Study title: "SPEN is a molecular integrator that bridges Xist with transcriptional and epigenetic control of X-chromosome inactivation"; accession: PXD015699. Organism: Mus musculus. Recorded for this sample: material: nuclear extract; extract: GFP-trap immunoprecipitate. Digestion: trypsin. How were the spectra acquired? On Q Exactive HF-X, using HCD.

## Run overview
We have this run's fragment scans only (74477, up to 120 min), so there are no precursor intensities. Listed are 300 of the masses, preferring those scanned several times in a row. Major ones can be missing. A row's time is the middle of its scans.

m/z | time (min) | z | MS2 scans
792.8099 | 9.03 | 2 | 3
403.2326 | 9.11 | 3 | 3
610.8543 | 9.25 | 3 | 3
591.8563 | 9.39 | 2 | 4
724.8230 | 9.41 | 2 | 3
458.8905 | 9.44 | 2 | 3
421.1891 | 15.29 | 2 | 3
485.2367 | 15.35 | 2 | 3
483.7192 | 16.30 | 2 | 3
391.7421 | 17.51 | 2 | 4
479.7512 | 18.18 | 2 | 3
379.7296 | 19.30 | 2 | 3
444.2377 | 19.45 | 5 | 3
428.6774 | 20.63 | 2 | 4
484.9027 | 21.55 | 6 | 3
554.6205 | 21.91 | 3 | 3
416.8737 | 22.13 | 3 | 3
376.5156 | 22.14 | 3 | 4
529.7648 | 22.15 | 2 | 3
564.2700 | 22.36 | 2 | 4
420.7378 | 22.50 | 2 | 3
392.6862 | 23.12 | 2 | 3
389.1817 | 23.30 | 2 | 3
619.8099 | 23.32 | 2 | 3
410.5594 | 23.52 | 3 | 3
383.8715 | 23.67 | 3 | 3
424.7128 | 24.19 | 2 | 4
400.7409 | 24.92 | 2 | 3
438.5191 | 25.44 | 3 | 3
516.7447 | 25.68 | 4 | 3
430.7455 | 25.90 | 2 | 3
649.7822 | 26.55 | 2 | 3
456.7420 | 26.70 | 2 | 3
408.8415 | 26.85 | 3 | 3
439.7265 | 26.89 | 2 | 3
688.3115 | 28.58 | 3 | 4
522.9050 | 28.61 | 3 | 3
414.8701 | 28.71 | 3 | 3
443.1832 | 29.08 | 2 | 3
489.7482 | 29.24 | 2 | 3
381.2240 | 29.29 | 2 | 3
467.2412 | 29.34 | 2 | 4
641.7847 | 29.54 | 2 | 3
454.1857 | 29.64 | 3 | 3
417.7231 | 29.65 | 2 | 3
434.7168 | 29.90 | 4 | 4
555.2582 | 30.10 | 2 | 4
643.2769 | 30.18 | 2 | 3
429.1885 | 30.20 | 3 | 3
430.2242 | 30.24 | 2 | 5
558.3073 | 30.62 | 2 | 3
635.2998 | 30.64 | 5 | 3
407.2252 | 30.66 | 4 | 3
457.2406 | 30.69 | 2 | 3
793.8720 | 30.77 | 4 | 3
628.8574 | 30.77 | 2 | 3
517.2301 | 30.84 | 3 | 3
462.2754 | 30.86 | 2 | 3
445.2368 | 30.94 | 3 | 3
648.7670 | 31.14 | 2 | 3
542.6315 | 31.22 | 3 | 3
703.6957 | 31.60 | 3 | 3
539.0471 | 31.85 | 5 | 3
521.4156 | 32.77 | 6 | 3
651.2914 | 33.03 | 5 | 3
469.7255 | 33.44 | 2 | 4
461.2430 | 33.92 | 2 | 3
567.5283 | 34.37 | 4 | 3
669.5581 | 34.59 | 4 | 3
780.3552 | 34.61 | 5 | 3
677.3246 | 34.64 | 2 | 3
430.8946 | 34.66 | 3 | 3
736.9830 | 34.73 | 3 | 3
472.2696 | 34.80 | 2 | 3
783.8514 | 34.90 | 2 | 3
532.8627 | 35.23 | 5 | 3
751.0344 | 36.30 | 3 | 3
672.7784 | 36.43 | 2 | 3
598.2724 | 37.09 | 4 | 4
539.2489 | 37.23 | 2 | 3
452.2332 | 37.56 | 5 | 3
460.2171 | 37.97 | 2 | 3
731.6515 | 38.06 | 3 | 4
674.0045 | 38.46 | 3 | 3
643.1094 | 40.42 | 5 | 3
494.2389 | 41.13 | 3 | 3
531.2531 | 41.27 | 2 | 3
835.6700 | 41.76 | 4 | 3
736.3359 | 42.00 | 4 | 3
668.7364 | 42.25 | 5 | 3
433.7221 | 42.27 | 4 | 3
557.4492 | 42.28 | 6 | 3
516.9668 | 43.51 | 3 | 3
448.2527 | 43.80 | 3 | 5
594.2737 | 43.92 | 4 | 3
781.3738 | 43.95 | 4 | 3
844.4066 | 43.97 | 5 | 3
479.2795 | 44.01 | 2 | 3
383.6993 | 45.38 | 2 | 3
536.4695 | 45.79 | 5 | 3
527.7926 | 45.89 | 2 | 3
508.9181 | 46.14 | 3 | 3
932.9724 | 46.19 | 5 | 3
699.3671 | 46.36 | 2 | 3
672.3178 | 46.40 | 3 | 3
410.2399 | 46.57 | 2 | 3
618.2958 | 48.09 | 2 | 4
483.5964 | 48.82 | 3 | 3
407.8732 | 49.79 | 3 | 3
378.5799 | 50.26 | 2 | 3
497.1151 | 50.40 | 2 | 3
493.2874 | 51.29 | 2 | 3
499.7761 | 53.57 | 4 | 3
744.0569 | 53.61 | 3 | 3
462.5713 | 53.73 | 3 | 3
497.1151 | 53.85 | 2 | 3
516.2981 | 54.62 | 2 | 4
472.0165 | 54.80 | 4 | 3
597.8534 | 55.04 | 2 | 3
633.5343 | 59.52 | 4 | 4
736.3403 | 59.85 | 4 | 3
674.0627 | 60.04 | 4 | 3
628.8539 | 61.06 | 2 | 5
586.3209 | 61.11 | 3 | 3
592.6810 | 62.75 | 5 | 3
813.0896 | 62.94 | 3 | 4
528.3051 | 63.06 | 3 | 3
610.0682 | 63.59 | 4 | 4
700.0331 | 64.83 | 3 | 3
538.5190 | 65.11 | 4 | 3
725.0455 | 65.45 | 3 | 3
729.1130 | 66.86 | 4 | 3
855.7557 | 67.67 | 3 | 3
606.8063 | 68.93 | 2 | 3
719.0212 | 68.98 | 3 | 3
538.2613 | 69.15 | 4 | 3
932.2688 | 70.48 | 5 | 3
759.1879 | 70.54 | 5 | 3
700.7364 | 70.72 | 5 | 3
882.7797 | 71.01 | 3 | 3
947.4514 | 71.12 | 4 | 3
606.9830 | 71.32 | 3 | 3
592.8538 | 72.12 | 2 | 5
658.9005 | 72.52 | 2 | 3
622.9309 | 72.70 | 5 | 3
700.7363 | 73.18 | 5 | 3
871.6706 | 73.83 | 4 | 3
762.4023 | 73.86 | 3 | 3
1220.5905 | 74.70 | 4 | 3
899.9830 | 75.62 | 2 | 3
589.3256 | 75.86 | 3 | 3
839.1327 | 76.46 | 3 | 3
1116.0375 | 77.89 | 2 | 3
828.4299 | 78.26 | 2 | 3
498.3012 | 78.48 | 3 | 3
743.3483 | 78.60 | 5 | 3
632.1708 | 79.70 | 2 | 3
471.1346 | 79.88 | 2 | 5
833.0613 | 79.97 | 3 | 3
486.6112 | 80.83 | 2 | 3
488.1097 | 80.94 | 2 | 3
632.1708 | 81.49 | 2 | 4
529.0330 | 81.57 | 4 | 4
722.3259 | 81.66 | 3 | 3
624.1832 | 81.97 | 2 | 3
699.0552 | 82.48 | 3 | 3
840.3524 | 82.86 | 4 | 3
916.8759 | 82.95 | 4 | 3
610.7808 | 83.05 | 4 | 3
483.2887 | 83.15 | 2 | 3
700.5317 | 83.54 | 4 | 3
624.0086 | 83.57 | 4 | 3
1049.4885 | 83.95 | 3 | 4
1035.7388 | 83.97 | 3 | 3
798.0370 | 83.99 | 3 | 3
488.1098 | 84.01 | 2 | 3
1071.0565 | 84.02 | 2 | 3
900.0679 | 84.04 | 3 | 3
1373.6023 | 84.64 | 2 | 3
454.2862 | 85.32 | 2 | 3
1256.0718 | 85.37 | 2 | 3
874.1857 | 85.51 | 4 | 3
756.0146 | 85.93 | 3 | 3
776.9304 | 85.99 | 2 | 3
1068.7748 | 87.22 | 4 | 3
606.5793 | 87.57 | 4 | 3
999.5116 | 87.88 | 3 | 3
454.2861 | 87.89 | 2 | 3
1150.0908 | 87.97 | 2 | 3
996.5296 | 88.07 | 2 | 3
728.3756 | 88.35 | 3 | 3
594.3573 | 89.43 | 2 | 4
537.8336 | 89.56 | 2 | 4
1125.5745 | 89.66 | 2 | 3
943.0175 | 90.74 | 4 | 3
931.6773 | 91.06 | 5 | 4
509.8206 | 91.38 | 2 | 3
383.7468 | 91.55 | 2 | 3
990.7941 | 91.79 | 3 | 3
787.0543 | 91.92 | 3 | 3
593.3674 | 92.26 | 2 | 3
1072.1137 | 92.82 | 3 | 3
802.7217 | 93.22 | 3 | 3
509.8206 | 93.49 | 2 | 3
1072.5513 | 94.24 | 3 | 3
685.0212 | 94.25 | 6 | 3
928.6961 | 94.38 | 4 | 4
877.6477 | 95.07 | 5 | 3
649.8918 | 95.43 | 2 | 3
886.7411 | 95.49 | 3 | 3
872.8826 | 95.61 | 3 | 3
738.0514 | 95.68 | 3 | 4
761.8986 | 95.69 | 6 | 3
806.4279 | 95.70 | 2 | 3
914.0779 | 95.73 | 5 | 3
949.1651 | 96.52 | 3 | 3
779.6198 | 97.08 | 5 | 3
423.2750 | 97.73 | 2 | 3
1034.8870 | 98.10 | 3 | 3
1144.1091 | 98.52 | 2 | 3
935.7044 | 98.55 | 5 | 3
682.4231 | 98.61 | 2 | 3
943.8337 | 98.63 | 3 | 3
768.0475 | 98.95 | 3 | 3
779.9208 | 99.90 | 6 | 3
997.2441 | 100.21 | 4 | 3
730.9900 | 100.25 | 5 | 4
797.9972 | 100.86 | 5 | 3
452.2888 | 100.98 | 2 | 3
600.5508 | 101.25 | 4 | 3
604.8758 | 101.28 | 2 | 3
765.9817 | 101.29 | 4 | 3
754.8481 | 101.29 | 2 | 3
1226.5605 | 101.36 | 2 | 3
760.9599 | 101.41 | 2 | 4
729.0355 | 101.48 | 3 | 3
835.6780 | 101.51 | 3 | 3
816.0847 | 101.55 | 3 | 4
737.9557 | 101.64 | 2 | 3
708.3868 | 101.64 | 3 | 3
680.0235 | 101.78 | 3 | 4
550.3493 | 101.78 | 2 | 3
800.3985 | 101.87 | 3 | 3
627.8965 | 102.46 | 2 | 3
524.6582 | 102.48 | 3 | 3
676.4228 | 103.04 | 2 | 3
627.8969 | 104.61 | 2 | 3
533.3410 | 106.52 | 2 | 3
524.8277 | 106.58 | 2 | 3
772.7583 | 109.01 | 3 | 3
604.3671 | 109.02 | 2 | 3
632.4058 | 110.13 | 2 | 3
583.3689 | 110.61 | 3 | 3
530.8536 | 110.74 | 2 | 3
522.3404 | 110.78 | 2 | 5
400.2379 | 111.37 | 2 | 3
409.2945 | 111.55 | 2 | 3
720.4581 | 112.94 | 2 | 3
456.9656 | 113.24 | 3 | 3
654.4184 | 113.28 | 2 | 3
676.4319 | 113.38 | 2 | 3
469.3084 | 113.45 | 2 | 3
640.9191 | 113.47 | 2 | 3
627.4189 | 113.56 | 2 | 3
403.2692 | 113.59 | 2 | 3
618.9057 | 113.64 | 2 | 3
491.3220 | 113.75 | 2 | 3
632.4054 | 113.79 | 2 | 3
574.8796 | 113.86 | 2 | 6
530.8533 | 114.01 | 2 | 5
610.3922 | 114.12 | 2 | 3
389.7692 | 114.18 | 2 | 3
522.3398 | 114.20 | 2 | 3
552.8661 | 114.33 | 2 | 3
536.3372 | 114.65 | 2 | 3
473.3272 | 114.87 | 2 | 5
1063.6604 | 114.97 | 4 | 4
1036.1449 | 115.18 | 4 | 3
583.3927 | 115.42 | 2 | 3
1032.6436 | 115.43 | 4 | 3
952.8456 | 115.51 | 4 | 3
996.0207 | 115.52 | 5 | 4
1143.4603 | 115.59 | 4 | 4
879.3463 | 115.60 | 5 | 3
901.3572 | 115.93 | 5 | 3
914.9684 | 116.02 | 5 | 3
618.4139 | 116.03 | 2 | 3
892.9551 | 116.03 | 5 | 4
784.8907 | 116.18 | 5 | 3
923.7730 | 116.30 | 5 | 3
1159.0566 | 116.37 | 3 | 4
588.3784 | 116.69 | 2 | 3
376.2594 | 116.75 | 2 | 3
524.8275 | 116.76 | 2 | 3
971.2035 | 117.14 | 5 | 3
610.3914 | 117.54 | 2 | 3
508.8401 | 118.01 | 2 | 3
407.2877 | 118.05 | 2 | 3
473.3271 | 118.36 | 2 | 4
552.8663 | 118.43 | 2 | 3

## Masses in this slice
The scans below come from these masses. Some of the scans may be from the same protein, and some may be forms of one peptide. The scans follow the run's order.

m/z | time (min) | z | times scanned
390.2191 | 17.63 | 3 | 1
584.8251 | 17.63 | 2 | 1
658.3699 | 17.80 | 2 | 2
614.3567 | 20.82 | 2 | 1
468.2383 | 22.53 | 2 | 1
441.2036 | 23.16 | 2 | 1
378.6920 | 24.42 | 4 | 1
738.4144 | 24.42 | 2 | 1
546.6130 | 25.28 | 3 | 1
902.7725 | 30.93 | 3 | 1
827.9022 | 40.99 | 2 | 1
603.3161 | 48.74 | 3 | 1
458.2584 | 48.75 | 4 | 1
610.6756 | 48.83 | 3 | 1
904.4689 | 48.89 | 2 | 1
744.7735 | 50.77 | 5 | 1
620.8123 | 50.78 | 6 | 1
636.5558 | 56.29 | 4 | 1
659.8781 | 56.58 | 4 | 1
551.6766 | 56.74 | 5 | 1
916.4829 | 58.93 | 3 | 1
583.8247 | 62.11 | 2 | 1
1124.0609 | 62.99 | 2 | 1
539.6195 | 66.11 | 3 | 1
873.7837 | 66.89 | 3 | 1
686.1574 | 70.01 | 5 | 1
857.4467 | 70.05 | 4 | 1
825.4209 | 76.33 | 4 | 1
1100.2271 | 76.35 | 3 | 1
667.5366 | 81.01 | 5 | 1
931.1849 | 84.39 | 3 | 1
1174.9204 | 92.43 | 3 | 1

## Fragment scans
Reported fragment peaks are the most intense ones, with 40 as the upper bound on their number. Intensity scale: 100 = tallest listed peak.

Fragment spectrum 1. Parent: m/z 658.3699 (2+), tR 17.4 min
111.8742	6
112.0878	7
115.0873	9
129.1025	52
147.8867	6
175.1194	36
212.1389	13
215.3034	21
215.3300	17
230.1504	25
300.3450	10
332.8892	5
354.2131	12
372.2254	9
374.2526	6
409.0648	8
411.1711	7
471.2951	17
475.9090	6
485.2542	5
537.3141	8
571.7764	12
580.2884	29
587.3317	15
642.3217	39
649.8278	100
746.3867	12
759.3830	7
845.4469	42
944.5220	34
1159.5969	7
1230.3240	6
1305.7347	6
Call: AATKVVENEKAR (confidence 99%)
From: Telomeric repeat-binding factor 1 (Terf1, P70371)
Peak annotations:
- 112.0878: imm R-NH3
- 115.0873: a2
- 175.1194: y1
- 354.2131: b4-H2O
- 372.2254: b4
- 374.2526: y3
- 471.2951: b5
- 587.3317: y10^2
- 746.3867: y6
- 845.4469: y7
- 944.5220: y8

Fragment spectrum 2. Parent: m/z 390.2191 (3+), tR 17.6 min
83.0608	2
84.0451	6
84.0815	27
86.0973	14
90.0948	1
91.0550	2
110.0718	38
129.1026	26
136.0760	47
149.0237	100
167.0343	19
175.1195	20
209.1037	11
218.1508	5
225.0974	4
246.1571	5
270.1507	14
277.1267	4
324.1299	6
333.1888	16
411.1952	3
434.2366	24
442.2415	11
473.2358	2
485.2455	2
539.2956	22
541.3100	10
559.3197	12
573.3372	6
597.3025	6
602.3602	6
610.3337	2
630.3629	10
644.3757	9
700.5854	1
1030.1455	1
Call: SLRTTAPSHAK (confidence 99%)
From: Serine/threonine-protein phosphatase 1 regulatory subunit 10 (Ppp1r10, Q80W00)
Peak annotations:
- 84.0815: imm K-NH3
- 86.0973: imm L/I
- 110.0718: imm H
- 129.1026: y1-H2O
- 218.1508: y2
- 270.1507: y5^2
- 442.2415: y4
- 539.2956: y5
- 541.3100: y10^2
- 559.3197: b5
- 602.3602: a6
- 610.3337: y6
- 630.3629: b6

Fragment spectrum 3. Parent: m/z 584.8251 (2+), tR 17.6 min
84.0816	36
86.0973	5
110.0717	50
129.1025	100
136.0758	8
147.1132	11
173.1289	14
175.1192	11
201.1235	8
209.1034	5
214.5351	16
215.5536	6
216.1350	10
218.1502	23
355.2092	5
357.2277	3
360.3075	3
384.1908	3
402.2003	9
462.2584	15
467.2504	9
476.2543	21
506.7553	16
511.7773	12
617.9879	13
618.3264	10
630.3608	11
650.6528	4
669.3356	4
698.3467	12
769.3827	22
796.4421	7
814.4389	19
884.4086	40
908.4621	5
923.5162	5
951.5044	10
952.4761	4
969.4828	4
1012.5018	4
Call: SLRTTAPSHAK (confidence 99%)
From: Serine/threonine-protein phosphatase 1 regulatory subunit 10 (Ppp1r10, Q80W00)
Peak annotations:
- 84.0816: imm K-NH3
- 86.0973: imm L/I
- 110.0717: imm H
- 129.1025: y1-H2O
- 147.1132: y1
- 173.1289: a2
- 201.1235: b2
- 218.1502: y2
- 355.2092: y3
- 357.2277: b3
- 467.2504: b9-H2O^2
- 476.2543: b9^2
- 511.7773: b10^2
- 630.3608: b6
- 796.4421: b8-H2O
- 814.4389: b8
- 951.5044: b9

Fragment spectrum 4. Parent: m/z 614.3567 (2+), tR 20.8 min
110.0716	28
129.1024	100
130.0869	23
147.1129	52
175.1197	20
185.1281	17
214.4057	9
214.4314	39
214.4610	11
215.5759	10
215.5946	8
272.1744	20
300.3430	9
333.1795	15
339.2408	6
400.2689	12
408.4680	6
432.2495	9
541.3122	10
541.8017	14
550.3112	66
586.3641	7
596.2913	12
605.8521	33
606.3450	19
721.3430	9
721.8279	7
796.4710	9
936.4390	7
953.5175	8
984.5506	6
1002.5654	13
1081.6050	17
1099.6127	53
Call: KPLTRAEVGEK (confidence 99%)
From: Lamina-associated polypeptide 2, isoforms beta/delta/epsilon/gamma (Tmpo, Q61029)
Peak annotations:
- 129.1024: y1-H2O
- 130.0869: y1-NH3
- 147.1129: y1
- 333.1795: y3
- 339.2408: b3
- 432.2495: y4
- 541.3122: b10^2
- 541.8017: y10-NH3^2
- 550.3112: y10^2
- 605.8521: p-NH3^2
- 796.4710: b7
- 984.5506: y9-H2O
- 1002.5654: y9
- 1081.6050: b10
- 1099.6127: y10

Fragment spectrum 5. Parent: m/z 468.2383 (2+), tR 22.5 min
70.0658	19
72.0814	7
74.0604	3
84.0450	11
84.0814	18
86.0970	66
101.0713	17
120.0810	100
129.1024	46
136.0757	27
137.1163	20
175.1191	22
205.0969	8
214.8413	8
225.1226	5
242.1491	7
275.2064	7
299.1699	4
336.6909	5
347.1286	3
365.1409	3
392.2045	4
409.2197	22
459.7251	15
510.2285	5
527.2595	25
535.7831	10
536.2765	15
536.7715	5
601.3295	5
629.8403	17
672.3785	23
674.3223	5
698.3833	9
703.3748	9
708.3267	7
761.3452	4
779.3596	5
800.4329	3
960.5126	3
Call: RAPSDFSR (confidence 99%)
From: Telomeric repeat-binding factor 1 (Terf1, P70371)
Peak annotations:
- 70.0658: imm P
- 120.0810: imm F
- 175.1191: y1
- 409.2197: y3
- 459.7251: p-NH3^2
- 510.2285: b5-NH3
- 527.2595: b5
- 674.3223: b6
- 708.3267: y6
- 761.3452: b7
- 779.3596: y7

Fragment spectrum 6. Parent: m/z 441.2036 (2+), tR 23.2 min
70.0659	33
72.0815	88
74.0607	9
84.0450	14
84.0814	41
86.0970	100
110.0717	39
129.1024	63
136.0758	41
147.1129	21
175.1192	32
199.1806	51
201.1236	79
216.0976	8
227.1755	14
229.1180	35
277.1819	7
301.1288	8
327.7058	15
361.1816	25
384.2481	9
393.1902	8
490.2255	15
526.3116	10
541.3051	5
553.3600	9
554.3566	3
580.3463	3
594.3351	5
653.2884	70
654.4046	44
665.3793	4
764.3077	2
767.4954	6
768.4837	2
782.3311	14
Call: VEYEGER (confidence 99%)
From: Serine/threonine-protein kinase PLK1 (Plk1, Q07832)
Peak annotations:
- 72.0815: imm V
- 84.0450: imm E-H2O
- 136.0758: imm Y
- 175.1192: y1
- 201.1236: a2
- 229.1180: b2
- 361.1816: y3
- 490.2255: y4
- 653.2884: y5
- 782.3311: y6

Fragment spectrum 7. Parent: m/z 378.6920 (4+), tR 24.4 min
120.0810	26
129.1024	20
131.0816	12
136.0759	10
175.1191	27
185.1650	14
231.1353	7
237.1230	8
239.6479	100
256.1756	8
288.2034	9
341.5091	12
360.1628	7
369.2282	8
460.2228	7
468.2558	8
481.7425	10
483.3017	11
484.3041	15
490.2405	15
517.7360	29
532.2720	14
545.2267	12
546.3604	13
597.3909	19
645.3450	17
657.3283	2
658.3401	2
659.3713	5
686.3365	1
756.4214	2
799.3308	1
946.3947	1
Call: AFRDGRSEDFRR (confidence 70%)
From: Telomeric repeat-binding factor 1 (Terf1, P70371), if the peptide is right
Peak annotations:
- 120.0810: imm F
- 175.1191: y1
- 231.1353: y3-NH3^2
- 239.6479: y3^2
- 341.5091: y8^3
- 460.2228: b8^2
- 490.2405: b4
- 517.7360: b9^2
- 686.3365: b6-NH3

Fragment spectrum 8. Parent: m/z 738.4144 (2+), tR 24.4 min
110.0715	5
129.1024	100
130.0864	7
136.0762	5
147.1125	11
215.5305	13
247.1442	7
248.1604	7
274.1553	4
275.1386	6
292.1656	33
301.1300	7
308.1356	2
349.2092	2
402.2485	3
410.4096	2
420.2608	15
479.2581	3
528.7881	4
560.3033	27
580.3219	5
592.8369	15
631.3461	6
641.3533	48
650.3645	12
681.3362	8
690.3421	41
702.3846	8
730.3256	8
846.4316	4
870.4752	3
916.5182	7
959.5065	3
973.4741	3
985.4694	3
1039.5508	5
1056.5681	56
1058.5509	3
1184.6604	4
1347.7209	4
Call: KYKPLNTAPNTTK (confidence 99%)
From: Serine/threonine-protein phosphatase 1 regulatory subunit 10 (Ppp1r10, Q80W00)
Peak annotations:
- 129.1024: y1-H2O
- 130.0864: y1-NH3
- 136.0762: imm Y
- 147.1125: y1
- 248.1604: y2
- 274.1553: b2-H2O
- 275.1386: b2-NH3
- 292.1656: b2
- 349.2092: y3
- 402.2485: b3-H2O
- 420.2608: b3
- 528.7881: y10^2
- 560.3033: y5
- 592.8369: y11^2
- 631.3461: y6
- 846.4316: y8
- 916.5182: b8
- 959.5065: y9
- 1039.5508: y10-NH3
- 1056.5681: y10
- 1184.6604: y11
- 1347.7209: y12

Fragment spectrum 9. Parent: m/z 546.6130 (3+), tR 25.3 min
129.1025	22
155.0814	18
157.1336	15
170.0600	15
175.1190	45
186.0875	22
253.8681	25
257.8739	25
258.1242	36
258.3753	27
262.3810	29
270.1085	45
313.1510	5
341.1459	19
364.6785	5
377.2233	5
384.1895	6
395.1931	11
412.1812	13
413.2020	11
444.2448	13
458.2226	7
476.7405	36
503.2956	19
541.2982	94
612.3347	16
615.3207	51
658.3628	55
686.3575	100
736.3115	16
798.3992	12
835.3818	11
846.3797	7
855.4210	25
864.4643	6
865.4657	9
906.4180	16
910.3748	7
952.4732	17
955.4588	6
Call: RQSATAAPGDAAPPAEK (confidence 99%)
From: Serine/threonine-protein phosphatase 1 regulatory subunit 10 (Ppp1r10, Q80W00)
Peak annotations:
- 129.1025: y1-H2O
- 155.0814: internal PG
- 270.1085: internal PGD
- 341.1459: internal APGD
- 395.1931: internal PPAE
- 412.1812: internal PGDAA
- 444.2448: y4
- 476.7405: y10^2
- 541.2982: y5
- 612.3347: y6
- 615.3207: b6
- 658.3628: a7
- 686.3575: b7
- 798.3992: y8
- 855.4210: y9
- 952.4732: y10
- 955.4588: b10

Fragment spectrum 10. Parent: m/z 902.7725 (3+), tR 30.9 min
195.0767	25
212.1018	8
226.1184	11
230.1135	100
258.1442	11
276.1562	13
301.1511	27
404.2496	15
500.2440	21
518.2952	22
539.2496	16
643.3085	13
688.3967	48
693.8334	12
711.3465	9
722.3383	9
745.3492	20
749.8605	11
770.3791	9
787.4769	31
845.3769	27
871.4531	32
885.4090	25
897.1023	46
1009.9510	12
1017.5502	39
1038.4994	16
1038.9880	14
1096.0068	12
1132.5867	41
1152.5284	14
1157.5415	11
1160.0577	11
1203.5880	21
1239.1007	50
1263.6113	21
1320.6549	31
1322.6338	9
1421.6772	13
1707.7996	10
Call: TQASKDRPDATNTGMDTEVGLNKEK (confidence 99%)
From: Telomeric repeat-binding factor 1 (Terf1, P70371)
Peak annotations:
- 212.1018: b2-H2O
- 230.1135: b2
- 258.1442: y2-H2O
- 276.1562: y2
- 301.1511: b3
- 404.2496: y3
- 500.2440: b9^2
- 518.2952: y4
- 643.3085: b12^2
- 688.3967: y6
- 693.8334: b13^2
- 711.3465: y13^2
- 722.3383: b14^2
- 770.3791: b7-NH3
- 787.4769: y7
- 845.3769: b16^2
- 897.1023: p-NH3^3
- 1009.9510: b19^2
- 1017.5502: y9
- 1038.4994: y19^2
- 1096.0068: y20^2
- 1132.5867: y10
- 1160.0577: y21^2
- 1203.5880: y22^2
- 1239.1007: y23^2
- 1263.6113: y11
- 1320.6549: y12
- 1421.6772: y13
- 1707.7996: y16

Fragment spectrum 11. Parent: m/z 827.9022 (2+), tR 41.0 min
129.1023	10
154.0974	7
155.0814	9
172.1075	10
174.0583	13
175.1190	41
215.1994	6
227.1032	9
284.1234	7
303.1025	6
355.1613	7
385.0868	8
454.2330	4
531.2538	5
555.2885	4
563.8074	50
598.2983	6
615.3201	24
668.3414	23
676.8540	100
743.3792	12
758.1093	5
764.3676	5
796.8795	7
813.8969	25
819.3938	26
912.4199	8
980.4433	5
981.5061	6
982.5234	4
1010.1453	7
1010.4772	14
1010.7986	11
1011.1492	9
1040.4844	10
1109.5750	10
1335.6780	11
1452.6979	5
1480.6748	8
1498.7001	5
Call: (ac)-MEPEGAVRQPGTGQR (confidence 90%)
From: Protein kinase N3 (Pkn3, A2BE96)
Peak annotations:
- 155.0814: internal PG
- 174.0583: b1
- 175.1190: y1
- 227.1032: internal EP
- 284.1234: internal PEG
- 303.1025: b2
- 355.1613: internal PEGA
- 454.2330: internal PEGAV
- 555.2885: y11-NH3^2
- 563.8074: y11^2
- 598.2983: y6-NH3
- 615.3201: y6
- 668.3414: y13-NH3^2
- 676.8540: y13^2
- 743.3792: y7
- 819.3938: p-NH3^2
- 912.4199: b8
- 1040.4844: b9
- 1109.5750: y11-NH3
- 1335.6780: y13-NH3
- 1452.6979: a14
- 1480.6748: b14

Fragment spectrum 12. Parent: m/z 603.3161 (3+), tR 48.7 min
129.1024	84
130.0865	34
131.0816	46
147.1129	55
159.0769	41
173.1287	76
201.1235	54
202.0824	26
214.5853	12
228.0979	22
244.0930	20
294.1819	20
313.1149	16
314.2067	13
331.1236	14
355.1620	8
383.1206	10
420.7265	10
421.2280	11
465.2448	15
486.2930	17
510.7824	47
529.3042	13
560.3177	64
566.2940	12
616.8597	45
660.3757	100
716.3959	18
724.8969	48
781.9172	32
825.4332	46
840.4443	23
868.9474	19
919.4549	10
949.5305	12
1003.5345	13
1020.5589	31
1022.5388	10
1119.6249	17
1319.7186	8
Call: ASSNESLVANRLTGNFK (confidence 99%)
From: Lamina-associated polypeptide 2, isoforms beta/delta/epsilon/gamma (Tmpo, Q61029)
Peak annotations:
- 129.1024: y1-H2O
- 130.0865: y1-NH3
- 131.0816: a2
- 147.1129: y1
- 159.0769: b2
- 173.1287: internal SL-CO
- 201.1235: internal SL
- 202.0824: internal SN
- 228.0979: b3-H2O
- 244.0930: internal NE
- 294.1819: y2
- 313.1149: internal SNE-H2O
- 331.1236: internal SNE
- 465.2448: y4
- 510.7824: y9^2
- 560.3177: y10^2
- 566.2940: y5
- 616.8597: y11^2
- 660.3757: y12^2
- 724.8969: y13^2
- 781.9172: y14^2
- 825.4332: y15^2
- 868.9474: y16^2
- 949.5305: y8
- 1003.5345: y9-NH3
- 1020.5589: y9
- 1119.6249: y10

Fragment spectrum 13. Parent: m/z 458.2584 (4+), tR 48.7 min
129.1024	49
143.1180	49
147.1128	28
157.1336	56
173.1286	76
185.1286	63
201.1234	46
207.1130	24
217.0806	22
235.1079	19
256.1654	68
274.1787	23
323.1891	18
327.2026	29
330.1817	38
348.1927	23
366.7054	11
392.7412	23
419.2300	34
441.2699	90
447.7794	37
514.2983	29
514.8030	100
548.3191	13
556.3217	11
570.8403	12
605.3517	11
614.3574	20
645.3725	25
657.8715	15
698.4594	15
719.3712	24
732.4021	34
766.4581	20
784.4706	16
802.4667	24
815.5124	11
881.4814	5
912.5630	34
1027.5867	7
Call: FSIAPSSLDPSSRKPLK (confidence 99%)
From: Serine/threonine-protein kinase PLK1 (Plk1, Q07832)
Peak annotations:
- 129.1024: y1-H2O
- 147.1128: y1
- 207.1130: a2
- 235.1079: b2
- 330.1817: b3-H2O
- 348.1927: b3
- 419.2300: b4
- 447.7794: y8-H2O^2
- 514.2983: y9^2
- 556.3217: internal PSSRK
- 570.8403: y10^2
- 605.3517: y11-H2O^2
- 614.3574: y11^2
- 657.8715: y12^2
- 815.5124: y7
- 912.5630: y8
- 1027.5867: y9

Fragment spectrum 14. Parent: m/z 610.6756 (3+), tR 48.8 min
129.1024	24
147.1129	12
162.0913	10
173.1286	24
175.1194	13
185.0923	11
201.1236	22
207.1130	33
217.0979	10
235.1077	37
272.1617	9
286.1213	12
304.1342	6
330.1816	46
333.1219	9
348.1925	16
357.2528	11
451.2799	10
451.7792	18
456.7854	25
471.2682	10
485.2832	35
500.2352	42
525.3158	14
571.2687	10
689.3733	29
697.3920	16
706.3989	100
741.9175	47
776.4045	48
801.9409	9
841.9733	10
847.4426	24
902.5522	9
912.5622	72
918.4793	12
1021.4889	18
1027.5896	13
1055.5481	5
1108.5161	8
The same neutral mass as scan 13, at another charge and at about the same time. Recurring here: that scan's b2, b3, y1, y8 and y9.
Call: FSIAPSSLDPSSRKPLK (confidence 99%)
From: Serine/threonine-protein kinase PLK1 (Plk1, Q07832)
Peak annotations:
- 129.1024: y1-H2O
- 147.1129: y1
- 173.1286: internal SI-CO
- 185.0923: internal PS
- 201.1236: internal SI
- 207.1130: a2
- 217.0979: b2-H2O
- 235.1077: b2
- 272.1617: internal SIA
- 330.1816: b3-H2O
- 348.1925: b3
- 357.2528: y3
- 456.7854: y8^2
- 500.2352: internal PSSLD
- 697.3920: y13-H2O^2
- 706.3989: y13^2
- 741.9175: y14^2
- 841.9733: y16^2
- 912.5622: y8
- 1027.5896: y9

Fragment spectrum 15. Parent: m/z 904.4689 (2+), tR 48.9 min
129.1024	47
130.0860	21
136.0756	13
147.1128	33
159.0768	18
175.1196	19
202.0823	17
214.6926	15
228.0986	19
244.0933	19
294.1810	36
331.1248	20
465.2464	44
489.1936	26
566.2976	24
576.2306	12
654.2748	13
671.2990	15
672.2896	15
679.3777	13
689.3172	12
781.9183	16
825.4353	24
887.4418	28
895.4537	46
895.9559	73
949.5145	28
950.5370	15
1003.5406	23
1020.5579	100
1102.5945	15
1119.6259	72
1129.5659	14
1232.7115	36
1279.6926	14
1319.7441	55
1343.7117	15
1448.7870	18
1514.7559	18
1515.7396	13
The same neutral mass as scan 12, in a different charge state and at about the same time. The peaks in common include scan 12's y2, y4, y5, y8, y9, y10, y14^2 and y15^2.
Call: ASSNESLVANRLTGNFK (confidence 99%)
From: Lamina-associated polypeptide 2, isoforms beta/delta/epsilon/gamma (Tmpo, Q61029)
Peak annotations:
- 129.1024: y1-H2O
- 130.0860: y1-NH3
- 147.1128: y1
- 159.0768: b2
- 202.0823: internal SN
- 228.0986: b3-H2O
- 244.0933: internal NE
- 294.1810: y2
- 331.1248: internal SNE
- 465.2464: y4
- 489.1936: b5
- 566.2976: y5
- 576.2306: b6
- 671.2990: b7-H2O
- 672.2896: b7-NH3
- 679.3777: y6
- 689.3172: b7
- 781.9183: y14^2
- 825.4353: y15^2
- 895.9559: p-NH3^2
- 949.5145: y8
- 1003.5406: y9-NH3
- 1020.5579: y9
- 1102.5945: y10-NH3
- 1119.6259: y10
- 1129.5659: b11
- 1232.7115: y11
- 1319.7441: y12
- 1448.7870: y13
- 1514.7559: b15

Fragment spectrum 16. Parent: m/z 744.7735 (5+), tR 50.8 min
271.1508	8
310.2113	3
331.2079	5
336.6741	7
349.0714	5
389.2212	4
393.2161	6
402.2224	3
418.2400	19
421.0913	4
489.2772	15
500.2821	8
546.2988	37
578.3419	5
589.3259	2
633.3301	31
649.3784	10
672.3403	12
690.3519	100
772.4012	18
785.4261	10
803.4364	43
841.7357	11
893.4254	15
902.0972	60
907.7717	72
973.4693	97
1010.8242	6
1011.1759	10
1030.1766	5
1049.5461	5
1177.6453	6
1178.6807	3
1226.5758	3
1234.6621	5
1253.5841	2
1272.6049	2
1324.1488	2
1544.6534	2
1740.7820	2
Call: NRPPLAAGANSKGPPDFSSDEEREPTPVLGSGASVGR (confidence 90%)
From: Lamina-associated polypeptide 2, isoforms beta/delta/epsilon/gamma (Tmpo, Q61029)
Peak annotations:
- 271.1508: b2
- 310.2113: internal PVL
- 331.2079: y3
- 336.6741: y8-H2O^2
- 389.2212: b8^2
- 393.2161: b12^3
- 402.2224: y9^2
- 418.2400: y4
- 489.2772: y5
- 500.2821: y11^2
- 546.2988: y6
- 578.3419: b5
- 589.3259: b12^2
- 633.3301: y7
- 649.3784: b6
- 672.3403: y8-H2O
- 690.3519: y8
- 772.4012: b16^2
- 785.4261: y9-H2O
- 803.4364: y9
- 841.7357: b24^3
- 907.7717: b26^3
- 1049.5461: b11
- 1177.6453: b12
- 1234.6621: b13
- 1253.5841: b24-NH3^2

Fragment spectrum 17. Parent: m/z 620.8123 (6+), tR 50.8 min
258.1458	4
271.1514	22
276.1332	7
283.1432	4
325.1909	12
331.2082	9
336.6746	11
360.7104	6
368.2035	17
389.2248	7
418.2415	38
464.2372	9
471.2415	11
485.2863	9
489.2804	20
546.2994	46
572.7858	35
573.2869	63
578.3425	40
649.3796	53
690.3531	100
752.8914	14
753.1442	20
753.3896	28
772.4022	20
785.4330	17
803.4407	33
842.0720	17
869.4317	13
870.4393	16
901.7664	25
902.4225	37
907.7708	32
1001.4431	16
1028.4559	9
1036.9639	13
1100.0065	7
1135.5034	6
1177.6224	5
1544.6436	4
Same neutral mass as scan 16, in a different charge state and at about the same time. The peaks in common include scan 16's b16^2, b26^3, y3, y4, y5, y6, y8 and y9.
Call: NRPPLAAGANSKGPPDFSSDEEREPTPVLGSGASVGR (confidence 90%)
From: Lamina-associated polypeptide 2, isoforms beta/delta/epsilon/gamma (Tmpo, Q61029)
Peak annotations:
- 258.1458: internal LGS
- 271.1514: b2
- 325.1909: b6^2
- 331.2082: y3
- 336.6746: y8-H2O^2
- 360.7104: b7^2
- 368.2035: b3
- 389.2248: b8^2
- 418.2415: y4
- 489.2804: y5
- 546.2994: y6
- 578.3425: b5
- 649.3796: b6
- 690.3531: y8
- 772.4022: b16^2
- 785.4330: y9-H2O
- 803.4407: y9
- 907.7708: b26^3

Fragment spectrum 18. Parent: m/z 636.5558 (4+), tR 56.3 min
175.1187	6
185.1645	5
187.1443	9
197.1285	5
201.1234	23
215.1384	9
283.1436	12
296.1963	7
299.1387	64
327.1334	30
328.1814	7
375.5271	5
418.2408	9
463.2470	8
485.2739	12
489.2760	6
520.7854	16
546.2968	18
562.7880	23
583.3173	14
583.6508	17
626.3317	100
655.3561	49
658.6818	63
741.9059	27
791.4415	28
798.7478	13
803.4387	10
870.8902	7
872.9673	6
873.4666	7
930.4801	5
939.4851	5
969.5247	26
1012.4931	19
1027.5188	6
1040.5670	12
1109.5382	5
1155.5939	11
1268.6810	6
Against scan 17, the neutral mass is about 1176.64 Da lighter. The peaks in common include that scan's y4, y5, y6 and y9.
Call: GPPDFSSDEEREPTPVLGSGASVGR (confidence 90%)
From: Lamina-associated polypeptide 2, isoforms beta/delta/epsilon/gamma (Tmpo, Q61029)
Peak annotations:
- 175.1187: y1
- 418.2408: y4
- 489.2760: y5
- 546.2968: y6
- 741.9059: y15^2
- 803.4387: y9
- 870.8902: b16^2
Apparently also in the isolation window: YYVTIIDAPGHRDFIK, 3+, precursor 636.67. Ions: b2 327.1334, b8 939.4851, y8 969.5247, y9 1040.5670, y10 1155.5939, y11 1268.6810

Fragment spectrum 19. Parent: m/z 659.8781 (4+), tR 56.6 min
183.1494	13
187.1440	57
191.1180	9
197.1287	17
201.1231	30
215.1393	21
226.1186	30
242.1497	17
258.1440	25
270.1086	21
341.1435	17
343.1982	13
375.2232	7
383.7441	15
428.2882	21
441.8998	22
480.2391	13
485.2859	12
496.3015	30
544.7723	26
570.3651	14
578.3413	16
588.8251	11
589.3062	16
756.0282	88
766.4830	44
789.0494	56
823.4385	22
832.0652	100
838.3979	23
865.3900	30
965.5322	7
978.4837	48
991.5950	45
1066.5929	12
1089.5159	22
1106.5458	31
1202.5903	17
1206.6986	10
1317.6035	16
Call: LARAPADLGKGGVPGDAVPGAPVAAPLAK (confidence 60%)
From: Serine/threonine-protein kinase PLK1 (Plk1, Q07832), if the peptide is right
Peak annotations:
- 201.1231: y2-NH3
- 226.1186: internal PGA
- 242.1497: internal VAA
- 270.1086: internal PGD
- 341.1435: internal PGDA
- 383.7441: y8^2
- 428.2882: y4
- 496.3015: y11^2
- 570.3651: y6
- 766.4830: y8
- 991.5950: y11
- 1206.6986: b13

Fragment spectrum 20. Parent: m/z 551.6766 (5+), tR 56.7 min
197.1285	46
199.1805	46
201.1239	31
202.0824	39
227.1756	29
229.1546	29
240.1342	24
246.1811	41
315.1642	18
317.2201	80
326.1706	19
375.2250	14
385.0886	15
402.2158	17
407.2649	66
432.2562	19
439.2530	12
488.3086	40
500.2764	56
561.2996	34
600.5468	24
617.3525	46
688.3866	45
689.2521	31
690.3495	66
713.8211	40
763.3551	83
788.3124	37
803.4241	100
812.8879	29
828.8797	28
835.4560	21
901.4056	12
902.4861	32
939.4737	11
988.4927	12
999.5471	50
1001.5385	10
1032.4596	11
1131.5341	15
Call: VWAHYEERPVEEVMPVLEEKER (confidence 90%)
From: Staphylococcal nuclease domain-containing protein 1 (Snd1, Q78PY7)
Peak annotations:
- 326.1706: internal PVE
- 402.2158: y6^2
- 432.2562: y3
- 439.2530: internal PVLE
- 500.2764: y8^2
- 561.2996: y4
- 763.3551: b12^2
- 803.4241: y6
- 812.8879: b13^2
- 902.4861: y7
- 999.5471: y8
Apparently also in the isolation window: QLTLGAYKHETEFAELEVK, 4+, precursor 552.29. Ions: y2 246.1811, y3 375.2250, y4 488.3086, y5 617.3525, y6 688.3866, y7 835.4560

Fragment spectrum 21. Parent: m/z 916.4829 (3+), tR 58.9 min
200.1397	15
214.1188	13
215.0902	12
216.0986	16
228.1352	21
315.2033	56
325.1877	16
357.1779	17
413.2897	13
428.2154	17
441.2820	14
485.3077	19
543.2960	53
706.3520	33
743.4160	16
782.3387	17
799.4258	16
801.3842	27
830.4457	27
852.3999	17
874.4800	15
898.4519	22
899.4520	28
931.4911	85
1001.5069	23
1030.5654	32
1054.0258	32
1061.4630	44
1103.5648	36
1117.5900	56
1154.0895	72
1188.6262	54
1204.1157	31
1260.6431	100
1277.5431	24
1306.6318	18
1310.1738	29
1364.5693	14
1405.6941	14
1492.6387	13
Call: KVNVTVDYIRPASPATETVPAFSER (confidence 90%)
From: Staphylococcal nuclease domain-containing protein 1 (Snd1, Q78PY7)
Peak annotations:
- 325.1877: b3-NH3
- 357.1779: internal SPAT
- 413.2897: a4
- 441.2820: b4
- 706.3520: y6
- 1054.0258: y19^2
- 1103.5648: y20^2
- 1154.0895: y21^2
- 1260.6431: y23^2
- 1310.1738: y24^2

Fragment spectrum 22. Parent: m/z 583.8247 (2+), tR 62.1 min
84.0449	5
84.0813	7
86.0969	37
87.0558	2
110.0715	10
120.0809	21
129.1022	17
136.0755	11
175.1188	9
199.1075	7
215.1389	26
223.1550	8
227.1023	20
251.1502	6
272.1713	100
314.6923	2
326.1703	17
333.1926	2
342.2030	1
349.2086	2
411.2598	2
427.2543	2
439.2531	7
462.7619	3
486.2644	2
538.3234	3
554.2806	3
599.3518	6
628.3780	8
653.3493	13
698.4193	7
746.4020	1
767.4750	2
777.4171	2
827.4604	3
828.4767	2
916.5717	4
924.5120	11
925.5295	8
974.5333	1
Call: EIPEVLVDPR (confidence 99%)
From: Serine/threonine-protein kinase PLK1 (Plk1, Q07832)
Peak annotations:
- 84.0449: imm E-H2O
- 86.0969: imm L/I
- 175.1188: y1
- 199.1075: internal PE-CO
- 215.1389: a2
- 227.1023: internal PE
- 272.1713: y2
- 326.1703: internal PEV
- 342.2030: internal EVL
- 427.2543: internal VLVD
- 439.2531: internal IPEV
- 462.7619: y8^2
- 486.2644: y4
- 538.3234: internal PEVLV
- 599.3518: y5
- 653.3493: internal PEVLVD
- 698.4193: y6
- 827.4604: y7
- 924.5120: y8

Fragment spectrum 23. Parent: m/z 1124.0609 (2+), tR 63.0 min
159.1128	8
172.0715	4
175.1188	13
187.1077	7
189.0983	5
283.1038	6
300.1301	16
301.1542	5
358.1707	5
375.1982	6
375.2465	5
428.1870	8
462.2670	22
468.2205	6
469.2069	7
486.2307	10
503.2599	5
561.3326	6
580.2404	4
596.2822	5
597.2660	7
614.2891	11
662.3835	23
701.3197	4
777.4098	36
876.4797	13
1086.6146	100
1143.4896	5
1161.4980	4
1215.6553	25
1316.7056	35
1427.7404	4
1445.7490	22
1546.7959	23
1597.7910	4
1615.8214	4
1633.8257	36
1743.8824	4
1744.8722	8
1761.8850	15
Call: SVNGQQSTETEPLVDTVSSIR (confidence 99%)
From: Telomeric repeat-binding factor 1 (Terf1, P70371)
Peak annotations:
- 159.1128: a2
- 172.0715: internal NG
- 175.1188: y1
- 187.1077: b2
- 300.1301: internal NGQ
- 301.1542: b3
- 358.1707: b4
- 428.1870: internal NGQQ
- 462.2670: y4
- 468.2205: b5-H2O
- 469.2069: b5-NH3
- 486.2307: b5
- 561.3326: y5
- 596.2822: b6-H2O
- 597.2660: b6-NH3
- 614.2891: b6
- 662.3835: y6
- 701.3197: b7
- 777.4098: y7
- 876.4797: y8
- 1086.6146: y10
- 1143.4896: b11-H2O
- 1161.4980: b11
- 1215.6553: y11
- 1316.7056: y12
- 1427.7404: y13-H2O
- 1445.7490: y13
- 1546.7959: y14
- 1615.8214: y15-H2O
- 1633.8257: y15
- 1743.8824: y16-H2O
- 1744.8722: y16-NH3
- 1761.8850: y16

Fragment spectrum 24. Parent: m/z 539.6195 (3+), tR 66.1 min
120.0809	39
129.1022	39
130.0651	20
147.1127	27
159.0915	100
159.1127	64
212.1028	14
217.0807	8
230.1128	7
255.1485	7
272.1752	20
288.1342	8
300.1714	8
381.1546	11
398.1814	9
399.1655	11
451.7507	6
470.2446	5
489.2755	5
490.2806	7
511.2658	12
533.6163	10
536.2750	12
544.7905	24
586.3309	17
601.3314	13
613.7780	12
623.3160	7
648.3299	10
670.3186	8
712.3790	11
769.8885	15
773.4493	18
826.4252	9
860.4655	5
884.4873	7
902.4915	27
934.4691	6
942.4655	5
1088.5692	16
Call: QTWLWEEDRILK (confidence 99%)
From: Telomeric repeat-binding factor 1 (Terf1, P70371)
Peak annotations:
- 129.1022: y1-H2O
- 147.1127: y1
- 159.0915: imm W
- 212.1028: b2-H2O
- 230.1128: b2
- 272.1752: internal WL-CO
- 288.1342: internal TW
- 300.1714: internal WL
- 398.1814: b3-H2O
- 399.1655: b3-NH3
- 451.7507: y7^2
- 511.2658: b4-H2O
- 533.6163: p-H2O^3
- 536.2750: y8-NH3^2
- 544.7905: y8^2
- 601.3314: y9^2
- 613.7780: b9-H2O^2
- 670.3186: b10-H2O^2
- 773.4493: y6
- 884.4873: y7-H2O
- 902.4915: y7
- 1088.5692: y8

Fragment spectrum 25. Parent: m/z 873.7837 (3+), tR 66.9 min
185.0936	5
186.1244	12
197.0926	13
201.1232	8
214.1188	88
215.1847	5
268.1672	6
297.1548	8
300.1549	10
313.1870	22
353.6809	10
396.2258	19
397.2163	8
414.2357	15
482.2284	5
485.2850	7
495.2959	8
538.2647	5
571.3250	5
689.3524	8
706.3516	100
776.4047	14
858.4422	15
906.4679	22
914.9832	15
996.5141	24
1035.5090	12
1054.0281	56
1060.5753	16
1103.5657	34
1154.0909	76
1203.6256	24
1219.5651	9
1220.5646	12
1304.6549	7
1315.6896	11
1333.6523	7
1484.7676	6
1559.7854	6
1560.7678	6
Relative to scan 21, the neutral mass is about 128.10 Da lighter. Shared peaks include that scan's y6, y19^2, y20^2 and y21^2. Moved by the same mass: scan 21's b4 to 313.1870 (b3 here).
Call: VNVTVDYIRPASPATETVPAFSER (confidence 99%)
From: Staphylococcal nuclease domain-containing protein 1 (Snd1, Q78PY7)
Peak annotations:
- 185.0936: internal SP
- 186.1244: a2
- 197.0926: b2-NH3
- 201.1232: internal VT
- 214.1188: b2
- 268.1672: internal VPA
- 313.1870: b3
- 353.6809: y6^2
- 396.2258: b4-H2O
- 414.2357: b4
- 495.2959: b5-H2O
- 538.2647: y4
- 706.3516: y6
- 858.4422: y16^2
- 906.4679: y8
- 914.9832: y17^2
- 996.5141: y18^2
- 1035.5090: y9
- 1054.0281: y19^2
- 1060.5753: b9
- 1103.5657: y20^2
- 1154.0909: y21^2
- 1203.6256: y22^2
- 1304.6549: y12
- 1315.6896: b12
- 1559.7854: y15

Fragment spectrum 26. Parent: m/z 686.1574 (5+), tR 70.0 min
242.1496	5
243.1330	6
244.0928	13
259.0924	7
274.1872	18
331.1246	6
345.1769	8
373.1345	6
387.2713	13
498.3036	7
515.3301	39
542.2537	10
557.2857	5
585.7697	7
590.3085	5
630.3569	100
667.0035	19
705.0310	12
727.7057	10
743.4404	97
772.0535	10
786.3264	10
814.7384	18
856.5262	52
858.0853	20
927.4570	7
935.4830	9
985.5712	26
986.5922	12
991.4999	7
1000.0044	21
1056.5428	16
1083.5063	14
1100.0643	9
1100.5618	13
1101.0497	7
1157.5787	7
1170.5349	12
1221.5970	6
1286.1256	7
Call: KTDKPRLEDKDDLDVTELSNEELLDQLVR (confidence 99%)
From: Lamina-associated polypeptide 2, isoforms beta/delta/epsilon/gamma (Tmpo, Q61029)
Peak annotations:
- 242.1496: internal QL
- 243.1330: internal LE
- 244.0928: internal NE
- 259.0924: internal EE
- 274.1872: y2
- 331.1246: internal SNE
- 345.1769: b3
- 373.1345: internal NEE
- 387.2713: y3
- 498.3036: y4-NH3
- 515.3301: y4
- 557.2857: b14^3
- 590.3085: b15^3
- 630.3569: y5
- 667.0035: b17^3
- 743.4404: y6
- 814.7384: b21^3
- 856.5262: y7
- 935.4830: b16^2
- 985.5712: y8
- 1000.0044: b17^2
- 1056.5428: b18^2
- 1100.0643: b19^2
- 1100.5618: b19^2 M+1
- 1221.5970: b21^2
- 1286.1256: b22^2

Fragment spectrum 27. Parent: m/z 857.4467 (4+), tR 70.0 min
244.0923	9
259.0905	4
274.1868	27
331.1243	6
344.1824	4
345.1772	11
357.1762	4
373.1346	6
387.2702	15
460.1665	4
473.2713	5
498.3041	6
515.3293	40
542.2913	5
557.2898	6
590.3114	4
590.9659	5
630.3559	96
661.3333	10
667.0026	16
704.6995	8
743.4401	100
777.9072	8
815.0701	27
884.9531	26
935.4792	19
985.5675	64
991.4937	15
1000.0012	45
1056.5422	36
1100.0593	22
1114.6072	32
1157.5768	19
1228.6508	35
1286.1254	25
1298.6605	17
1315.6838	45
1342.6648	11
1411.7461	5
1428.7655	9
Same neutral mass as scan 26, in a different charge state and at about the same time. The peaks in common include that scan's b19^2, b22^2, y2, y3, y4, y5, y6 and y8.
Call: KTDKPRLEDKDDLDVTELSNEELLDQLVR (confidence 99%)
From: Lamina-associated polypeptide 2, isoforms beta/delta/epsilon/gamma (Tmpo, Q61029)
Peak annotations:
- 244.0923: internal NE
- 259.0905: internal EE
- 274.1868: y2
- 331.1243: internal SNE
- 344.1824: internal TEL
- 345.1772: b3
- 357.1762: internal LDQ
- 373.1346: internal NEE
- 387.2702: y3
- 460.1665: internal SNEE
- 473.2713: b4
- 498.3041: y4-NH3
- 515.3293: y4
- 542.2913: b9^2
- 590.3114: b15^3
- 630.3559: y5
- 667.0026: b17^3
- 704.6995: b18^3
- 743.4401: y6
- 777.9072: b13^2
- 884.9531: b15^2
- 935.4792: b16^2
- 985.5675: y8
- 991.4937: b17-NH3^2
- 1000.0012: b17^2
- 1056.5422: b18^2
- 1100.0593: b19^2
- 1114.6072: y9
- 1228.6508: y10
- 1286.1254: b22^2
- 1298.6605: y11-NH3
- 1315.6838: y11
- 1342.6648: b23^2
- 1411.7461: y12-NH3
- 1428.7655: y12

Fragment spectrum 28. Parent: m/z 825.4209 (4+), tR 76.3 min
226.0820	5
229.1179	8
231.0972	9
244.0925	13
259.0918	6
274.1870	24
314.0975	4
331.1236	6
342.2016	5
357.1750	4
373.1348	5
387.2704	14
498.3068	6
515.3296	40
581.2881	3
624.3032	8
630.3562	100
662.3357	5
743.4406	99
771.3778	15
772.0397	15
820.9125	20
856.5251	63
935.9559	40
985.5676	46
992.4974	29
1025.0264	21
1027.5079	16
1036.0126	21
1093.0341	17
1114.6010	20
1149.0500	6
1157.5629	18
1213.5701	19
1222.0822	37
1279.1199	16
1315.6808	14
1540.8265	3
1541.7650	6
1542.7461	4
Against scan 26, this peptide measures about 128.10 Da lighter. The peaks in common include that scan's y2, y3, y4, y5, y6, y7 and y8. Shifted by that mass, divided by the ion's charge: that scan's b17^2 to 935.9559 (b16^2 here), b17^3 to 624.3032 (b16^3 here), b18^2 to 992.4974 (b17^2 here), b19^2 to 1036.0126 (b18^2 here), b21^2 to 1157.5629 (b20^2 here).
Call: TDKPRLEDKDDLDVTELSNEELLDQLVR (confidence 99%)
From: Lamina-associated polypeptide 2, isoforms beta/delta/epsilon/gamma (Tmpo, Q61029)
Peak annotations:
- 226.0820: internal NE-H2O
- 229.1179: internal DL
- 231.0972: internal TE
- 244.0925: internal NE
- 259.0918: internal EE
- 274.1870: y2
- 331.1236: internal SNE
- 342.2016: internal LLD
- 357.1750: internal LDQ
- 373.1348: internal NEE
- 387.2704: y3
- 498.3068: y4-NH3
- 515.3296: y4
- 581.2881: b15^3
- 624.3032: b16^3
- 630.3562: y5
- 743.4406: y6
- 771.3778: b13^2
- 772.0397: b20^3
- 820.9125: b14^2
- 856.5251: y7
- 935.9559: b16^2
- 985.5676: y8
- 992.4974: b17^2
- 1027.5079: b18-NH3^2
- 1036.0126: b18^2
- 1093.0341: b19^2
- 1114.6010: y9
- 1149.0500: b20-NH3^2
- 1157.5629: b20^2
- 1213.5701: b21-NH3^2
- 1222.0822: b21^2
- 1315.6808: y11

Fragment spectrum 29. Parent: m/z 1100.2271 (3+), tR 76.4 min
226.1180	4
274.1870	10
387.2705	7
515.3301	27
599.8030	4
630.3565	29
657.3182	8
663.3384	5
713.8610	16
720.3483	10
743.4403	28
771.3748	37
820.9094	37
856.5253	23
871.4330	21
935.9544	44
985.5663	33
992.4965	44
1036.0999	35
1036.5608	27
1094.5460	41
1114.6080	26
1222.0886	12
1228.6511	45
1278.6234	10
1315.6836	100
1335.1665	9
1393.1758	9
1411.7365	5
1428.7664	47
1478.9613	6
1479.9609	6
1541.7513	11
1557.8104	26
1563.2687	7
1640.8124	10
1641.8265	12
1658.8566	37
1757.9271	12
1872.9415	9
Same neutral mass as scan 28, at another charge and at about the same time. Shared peaks include that scan's y3, y4, y5, y6, y7, y8, y9 and y11.
Call: TDKPRLEDKDDLDVTELSNEELLDQLVR (confidence 99%)
From: Lamina-associated polypeptide 2, isoforms beta/delta/epsilon/gamma (Tmpo, Q61029)
Peak annotations:
- 274.1870: y2
- 387.2705: y3
- 515.3301: y4
- 599.8030: b10^2
- 630.3565: y5
- 657.3182: b11^2
- 713.8610: b12^2
- 743.4403: y6
- 771.3748: b13^2
- 820.9094: b14^2
- 856.5253: y7
- 871.4330: b15^2
- 935.9544: b16^2
- 985.5663: y8
- 992.4965: b17^2
- 1094.5460: p-NH3^3
- 1114.6080: y9
- 1228.6511: y10
- 1278.6234: b22^2
- 1315.6836: y11
- 1335.1665: b23^2
- 1411.7365: y12-NH3
- 1428.7664: y12
- 1541.7513: b13
- 1557.8104: y13
- 1640.8124: b14
- 1641.8265: y14-NH3
- 1658.8566: y14
- 1757.9271: y15
- 1872.9415: y16

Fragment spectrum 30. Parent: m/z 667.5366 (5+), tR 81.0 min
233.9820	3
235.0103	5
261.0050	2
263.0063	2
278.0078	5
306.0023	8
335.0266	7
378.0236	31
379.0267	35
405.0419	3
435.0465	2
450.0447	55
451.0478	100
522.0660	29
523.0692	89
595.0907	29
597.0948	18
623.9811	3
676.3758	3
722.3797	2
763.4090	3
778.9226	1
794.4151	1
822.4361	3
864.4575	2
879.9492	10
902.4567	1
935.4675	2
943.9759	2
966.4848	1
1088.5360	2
Call: MLQTDPTARPTIHELLNDEFFTSGYIPAR (confidence 60%)
From: Serine/threonine-protein kinase PLK1 (Plk1, Q07832), if the peptide is right
Peak annotations:
- 676.3758: y6
- 763.4090: y7
- 864.4575: y8
- 1088.5360: b19^2

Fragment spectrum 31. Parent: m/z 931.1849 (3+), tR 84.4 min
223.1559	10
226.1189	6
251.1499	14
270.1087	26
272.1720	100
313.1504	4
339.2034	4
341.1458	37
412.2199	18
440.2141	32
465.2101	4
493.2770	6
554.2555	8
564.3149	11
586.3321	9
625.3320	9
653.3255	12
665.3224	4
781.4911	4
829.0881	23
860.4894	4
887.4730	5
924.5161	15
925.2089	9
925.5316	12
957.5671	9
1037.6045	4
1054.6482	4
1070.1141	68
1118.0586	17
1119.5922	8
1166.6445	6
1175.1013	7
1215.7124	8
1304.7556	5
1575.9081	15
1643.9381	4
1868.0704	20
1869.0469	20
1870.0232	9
Call: GGVPGDAVPGAPVAAPLAKEIPEVLVDPR (confidence 90%)
From: Serine/threonine-protein kinase PLK1 (Plk1, Q07832)
Peak annotations:
- 226.1189: internal PGA
- 270.1087: internal PGD
- 272.1720: y2
- 339.2034: internal APVA
- 341.1458: internal PGDA
- 440.2141: internal PGDAV
- 465.2101: b6-H2O
- 493.2770: internal PGAPVA
- 554.2555: b7
- 625.3320: a8
- 653.3255: b8
- 924.5161: y8
- 1037.6045: y9
- 1070.1141: y21^2
- 1166.6445: y10
- 1575.9081: y14

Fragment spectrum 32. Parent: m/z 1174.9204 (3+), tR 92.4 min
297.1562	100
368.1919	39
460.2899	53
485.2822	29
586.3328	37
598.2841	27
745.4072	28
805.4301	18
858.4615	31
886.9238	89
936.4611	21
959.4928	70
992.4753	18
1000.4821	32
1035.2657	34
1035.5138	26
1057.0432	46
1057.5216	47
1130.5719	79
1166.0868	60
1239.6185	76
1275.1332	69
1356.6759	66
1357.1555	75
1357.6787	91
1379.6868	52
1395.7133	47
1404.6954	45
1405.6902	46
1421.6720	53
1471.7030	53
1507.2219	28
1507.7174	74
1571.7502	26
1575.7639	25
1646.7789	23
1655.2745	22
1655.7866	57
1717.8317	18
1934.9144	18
Call: VLPAQ(deam)ATEYAFAFIQVPQDEDARTDAVDSVVR (confidence 85%)
From: Staphylococcal nuclease domain-containing protein 1 (Snd1, Q78PY7)
Peak annotations:
- 460.2899: y4
- 745.4072: y7
- 886.9238: y16^2
- 936.4611: y17^2
- 1000.4821: y18^2
- 1057.0432: y19^2
- 1130.5719: y20^2
- 1166.0868: y21^2
- 1239.6185: y22^2
- 1275.1332: y23^2
- 1356.6759: y24^2
- 1471.7030: y26^2
- 1507.2219: y27^2
- 1507.7174: y27^2 M+1
- 1571.7502: y28^2
- 1575.7639: b29^2
- 1646.7789: y30-H2O^2
- 1655.7866: y30^2

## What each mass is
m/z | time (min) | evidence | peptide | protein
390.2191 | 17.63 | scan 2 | SLRTTAPSHAK | Ppp1r10
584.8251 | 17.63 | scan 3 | SLRTTAPSHAK | Ppp1r10
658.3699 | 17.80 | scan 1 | AATKVVENEKAR | Terf1
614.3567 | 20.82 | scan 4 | KPLTRAEVGEK | Tmpo
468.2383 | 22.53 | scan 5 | RAPSDFSR | Terf1
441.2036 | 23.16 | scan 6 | VEYEGER | Plk1
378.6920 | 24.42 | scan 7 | AFRDGRSEDFRR (uncertain) | Terf1, if the peptide is right
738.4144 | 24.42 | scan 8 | KYKPLNTAPNTTK | Ppp1r10
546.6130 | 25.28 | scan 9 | RQSATAAPGDAAPPAEK | Ppp1r10
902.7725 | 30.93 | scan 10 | TQASKDRPDATNTGMDTEVGLNKEK | Terf1
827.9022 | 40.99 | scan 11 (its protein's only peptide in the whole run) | (ac)-MEPEGAVRQPGTGQR | Pkn3 (rests on one peptide)
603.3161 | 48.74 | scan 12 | ASSNESLVANRLTGNFK | Tmpo
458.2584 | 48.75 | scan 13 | FSIAPSSLDPSSRKPLK | Plk1
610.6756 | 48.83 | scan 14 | FSIAPSSLDPSSRKPLK | Plk1
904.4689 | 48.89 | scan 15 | ASSNESLVANRLTGNFK | Tmpo
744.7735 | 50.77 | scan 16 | NRPPLAAGANSKGPPDFSSDEEREPTPVLGSGASVGR | Tmpo
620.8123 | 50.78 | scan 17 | NRPPLAAGANSKGPPDFSSDEEREPTPVLGSGASVGR | Tmpo
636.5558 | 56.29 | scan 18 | GPPDFSSDEEREPTPVLGSGASVGR | Tmpo
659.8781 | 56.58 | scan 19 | LARAPADLGKGGVPGDAVPGAPVAAPLAK (uncertain) | Plk1, if the peptide is right
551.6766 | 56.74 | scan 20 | VWAHYEERPVEEVMPVLEEKER | Snd1
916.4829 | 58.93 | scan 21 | KVNVTVDYIRPASPATETVPAFSER | Snd1
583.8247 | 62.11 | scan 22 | EIPEVLVDPR | Plk1
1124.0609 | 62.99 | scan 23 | SVNGQQSTETEPLVDTVSSIR | Terf1
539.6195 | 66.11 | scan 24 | QTWLWEEDRILK | Terf1
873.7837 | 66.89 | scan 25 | VNVTVDYIRPASPATETVPAFSER | Snd1
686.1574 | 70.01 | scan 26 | KTDKPRLEDKDDLDVTELSNEELLDQLVR | Tmpo
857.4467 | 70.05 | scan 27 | KTDKPRLEDKDDLDVTELSNEELLDQLVR | Tmpo
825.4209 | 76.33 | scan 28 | TDKPRLEDKDDLDVTELSNEELLDQLVR | Tmpo
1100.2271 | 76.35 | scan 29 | TDKPRLEDKDDLDVTELSNEELLDQLVR | Tmpo
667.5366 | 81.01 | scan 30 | MLQTDPTARPTIHELLNDEFFTSGYIPAR (uncertain) | Plk1, if the peptide is right
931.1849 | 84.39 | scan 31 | GGVPGDAVPGAPVAAPLAKEIPEVLVDPR | Plk1
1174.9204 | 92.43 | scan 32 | VLPAQ(deam)ATEYAFAFIQVPQDEDARTDAVDSVVR | Snd1

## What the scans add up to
- Scans 1, 5, 10, 23 and 24: 5 peptides of Telomeric repeat-binding factor 1 (Terf1, P70371). These scans cover residues 246-303, 316-323 and 368-379 of its 421 residues. Scan 7 may belong here too.
- Scans 2, 3, 8 and 9: 3 peptides of Serine/threonine-protein phosphatase 1 regulatory subunit 10 (Ppp1r10, Q80W00). These scans cover residues 197-207 and 245-274 of its 888 residues.
- Scans 4, 12, 15, 16, 17, 18, 26, 27, 28 and 29: 6 peptides of Lamina-associated polypeptide 2, isoforms beta/delta/epsilon/gamma (Tmpo, Q61029). These scans cover residues 49-85, 97-125, 286-302 and 323-333 of its 452 residues.
- Scans 6, 13, 14, 22 and 31: 4 peptides of Serine/threonine-protein kinase PLK1 (Plk1, Q07832). These scans cover residues 20-48, 201-207 and 325-341 of its 603 residues. Scans 19 and 30 may belong here too.
- Scans 20, 21, 25 and 32: 4 peptides of Staphylococcal nuclease domain-containing protein 1 (Snd1, Q78PY7). These scans cover residues 414-438, 657-678 and 788-819 of its 910 residues.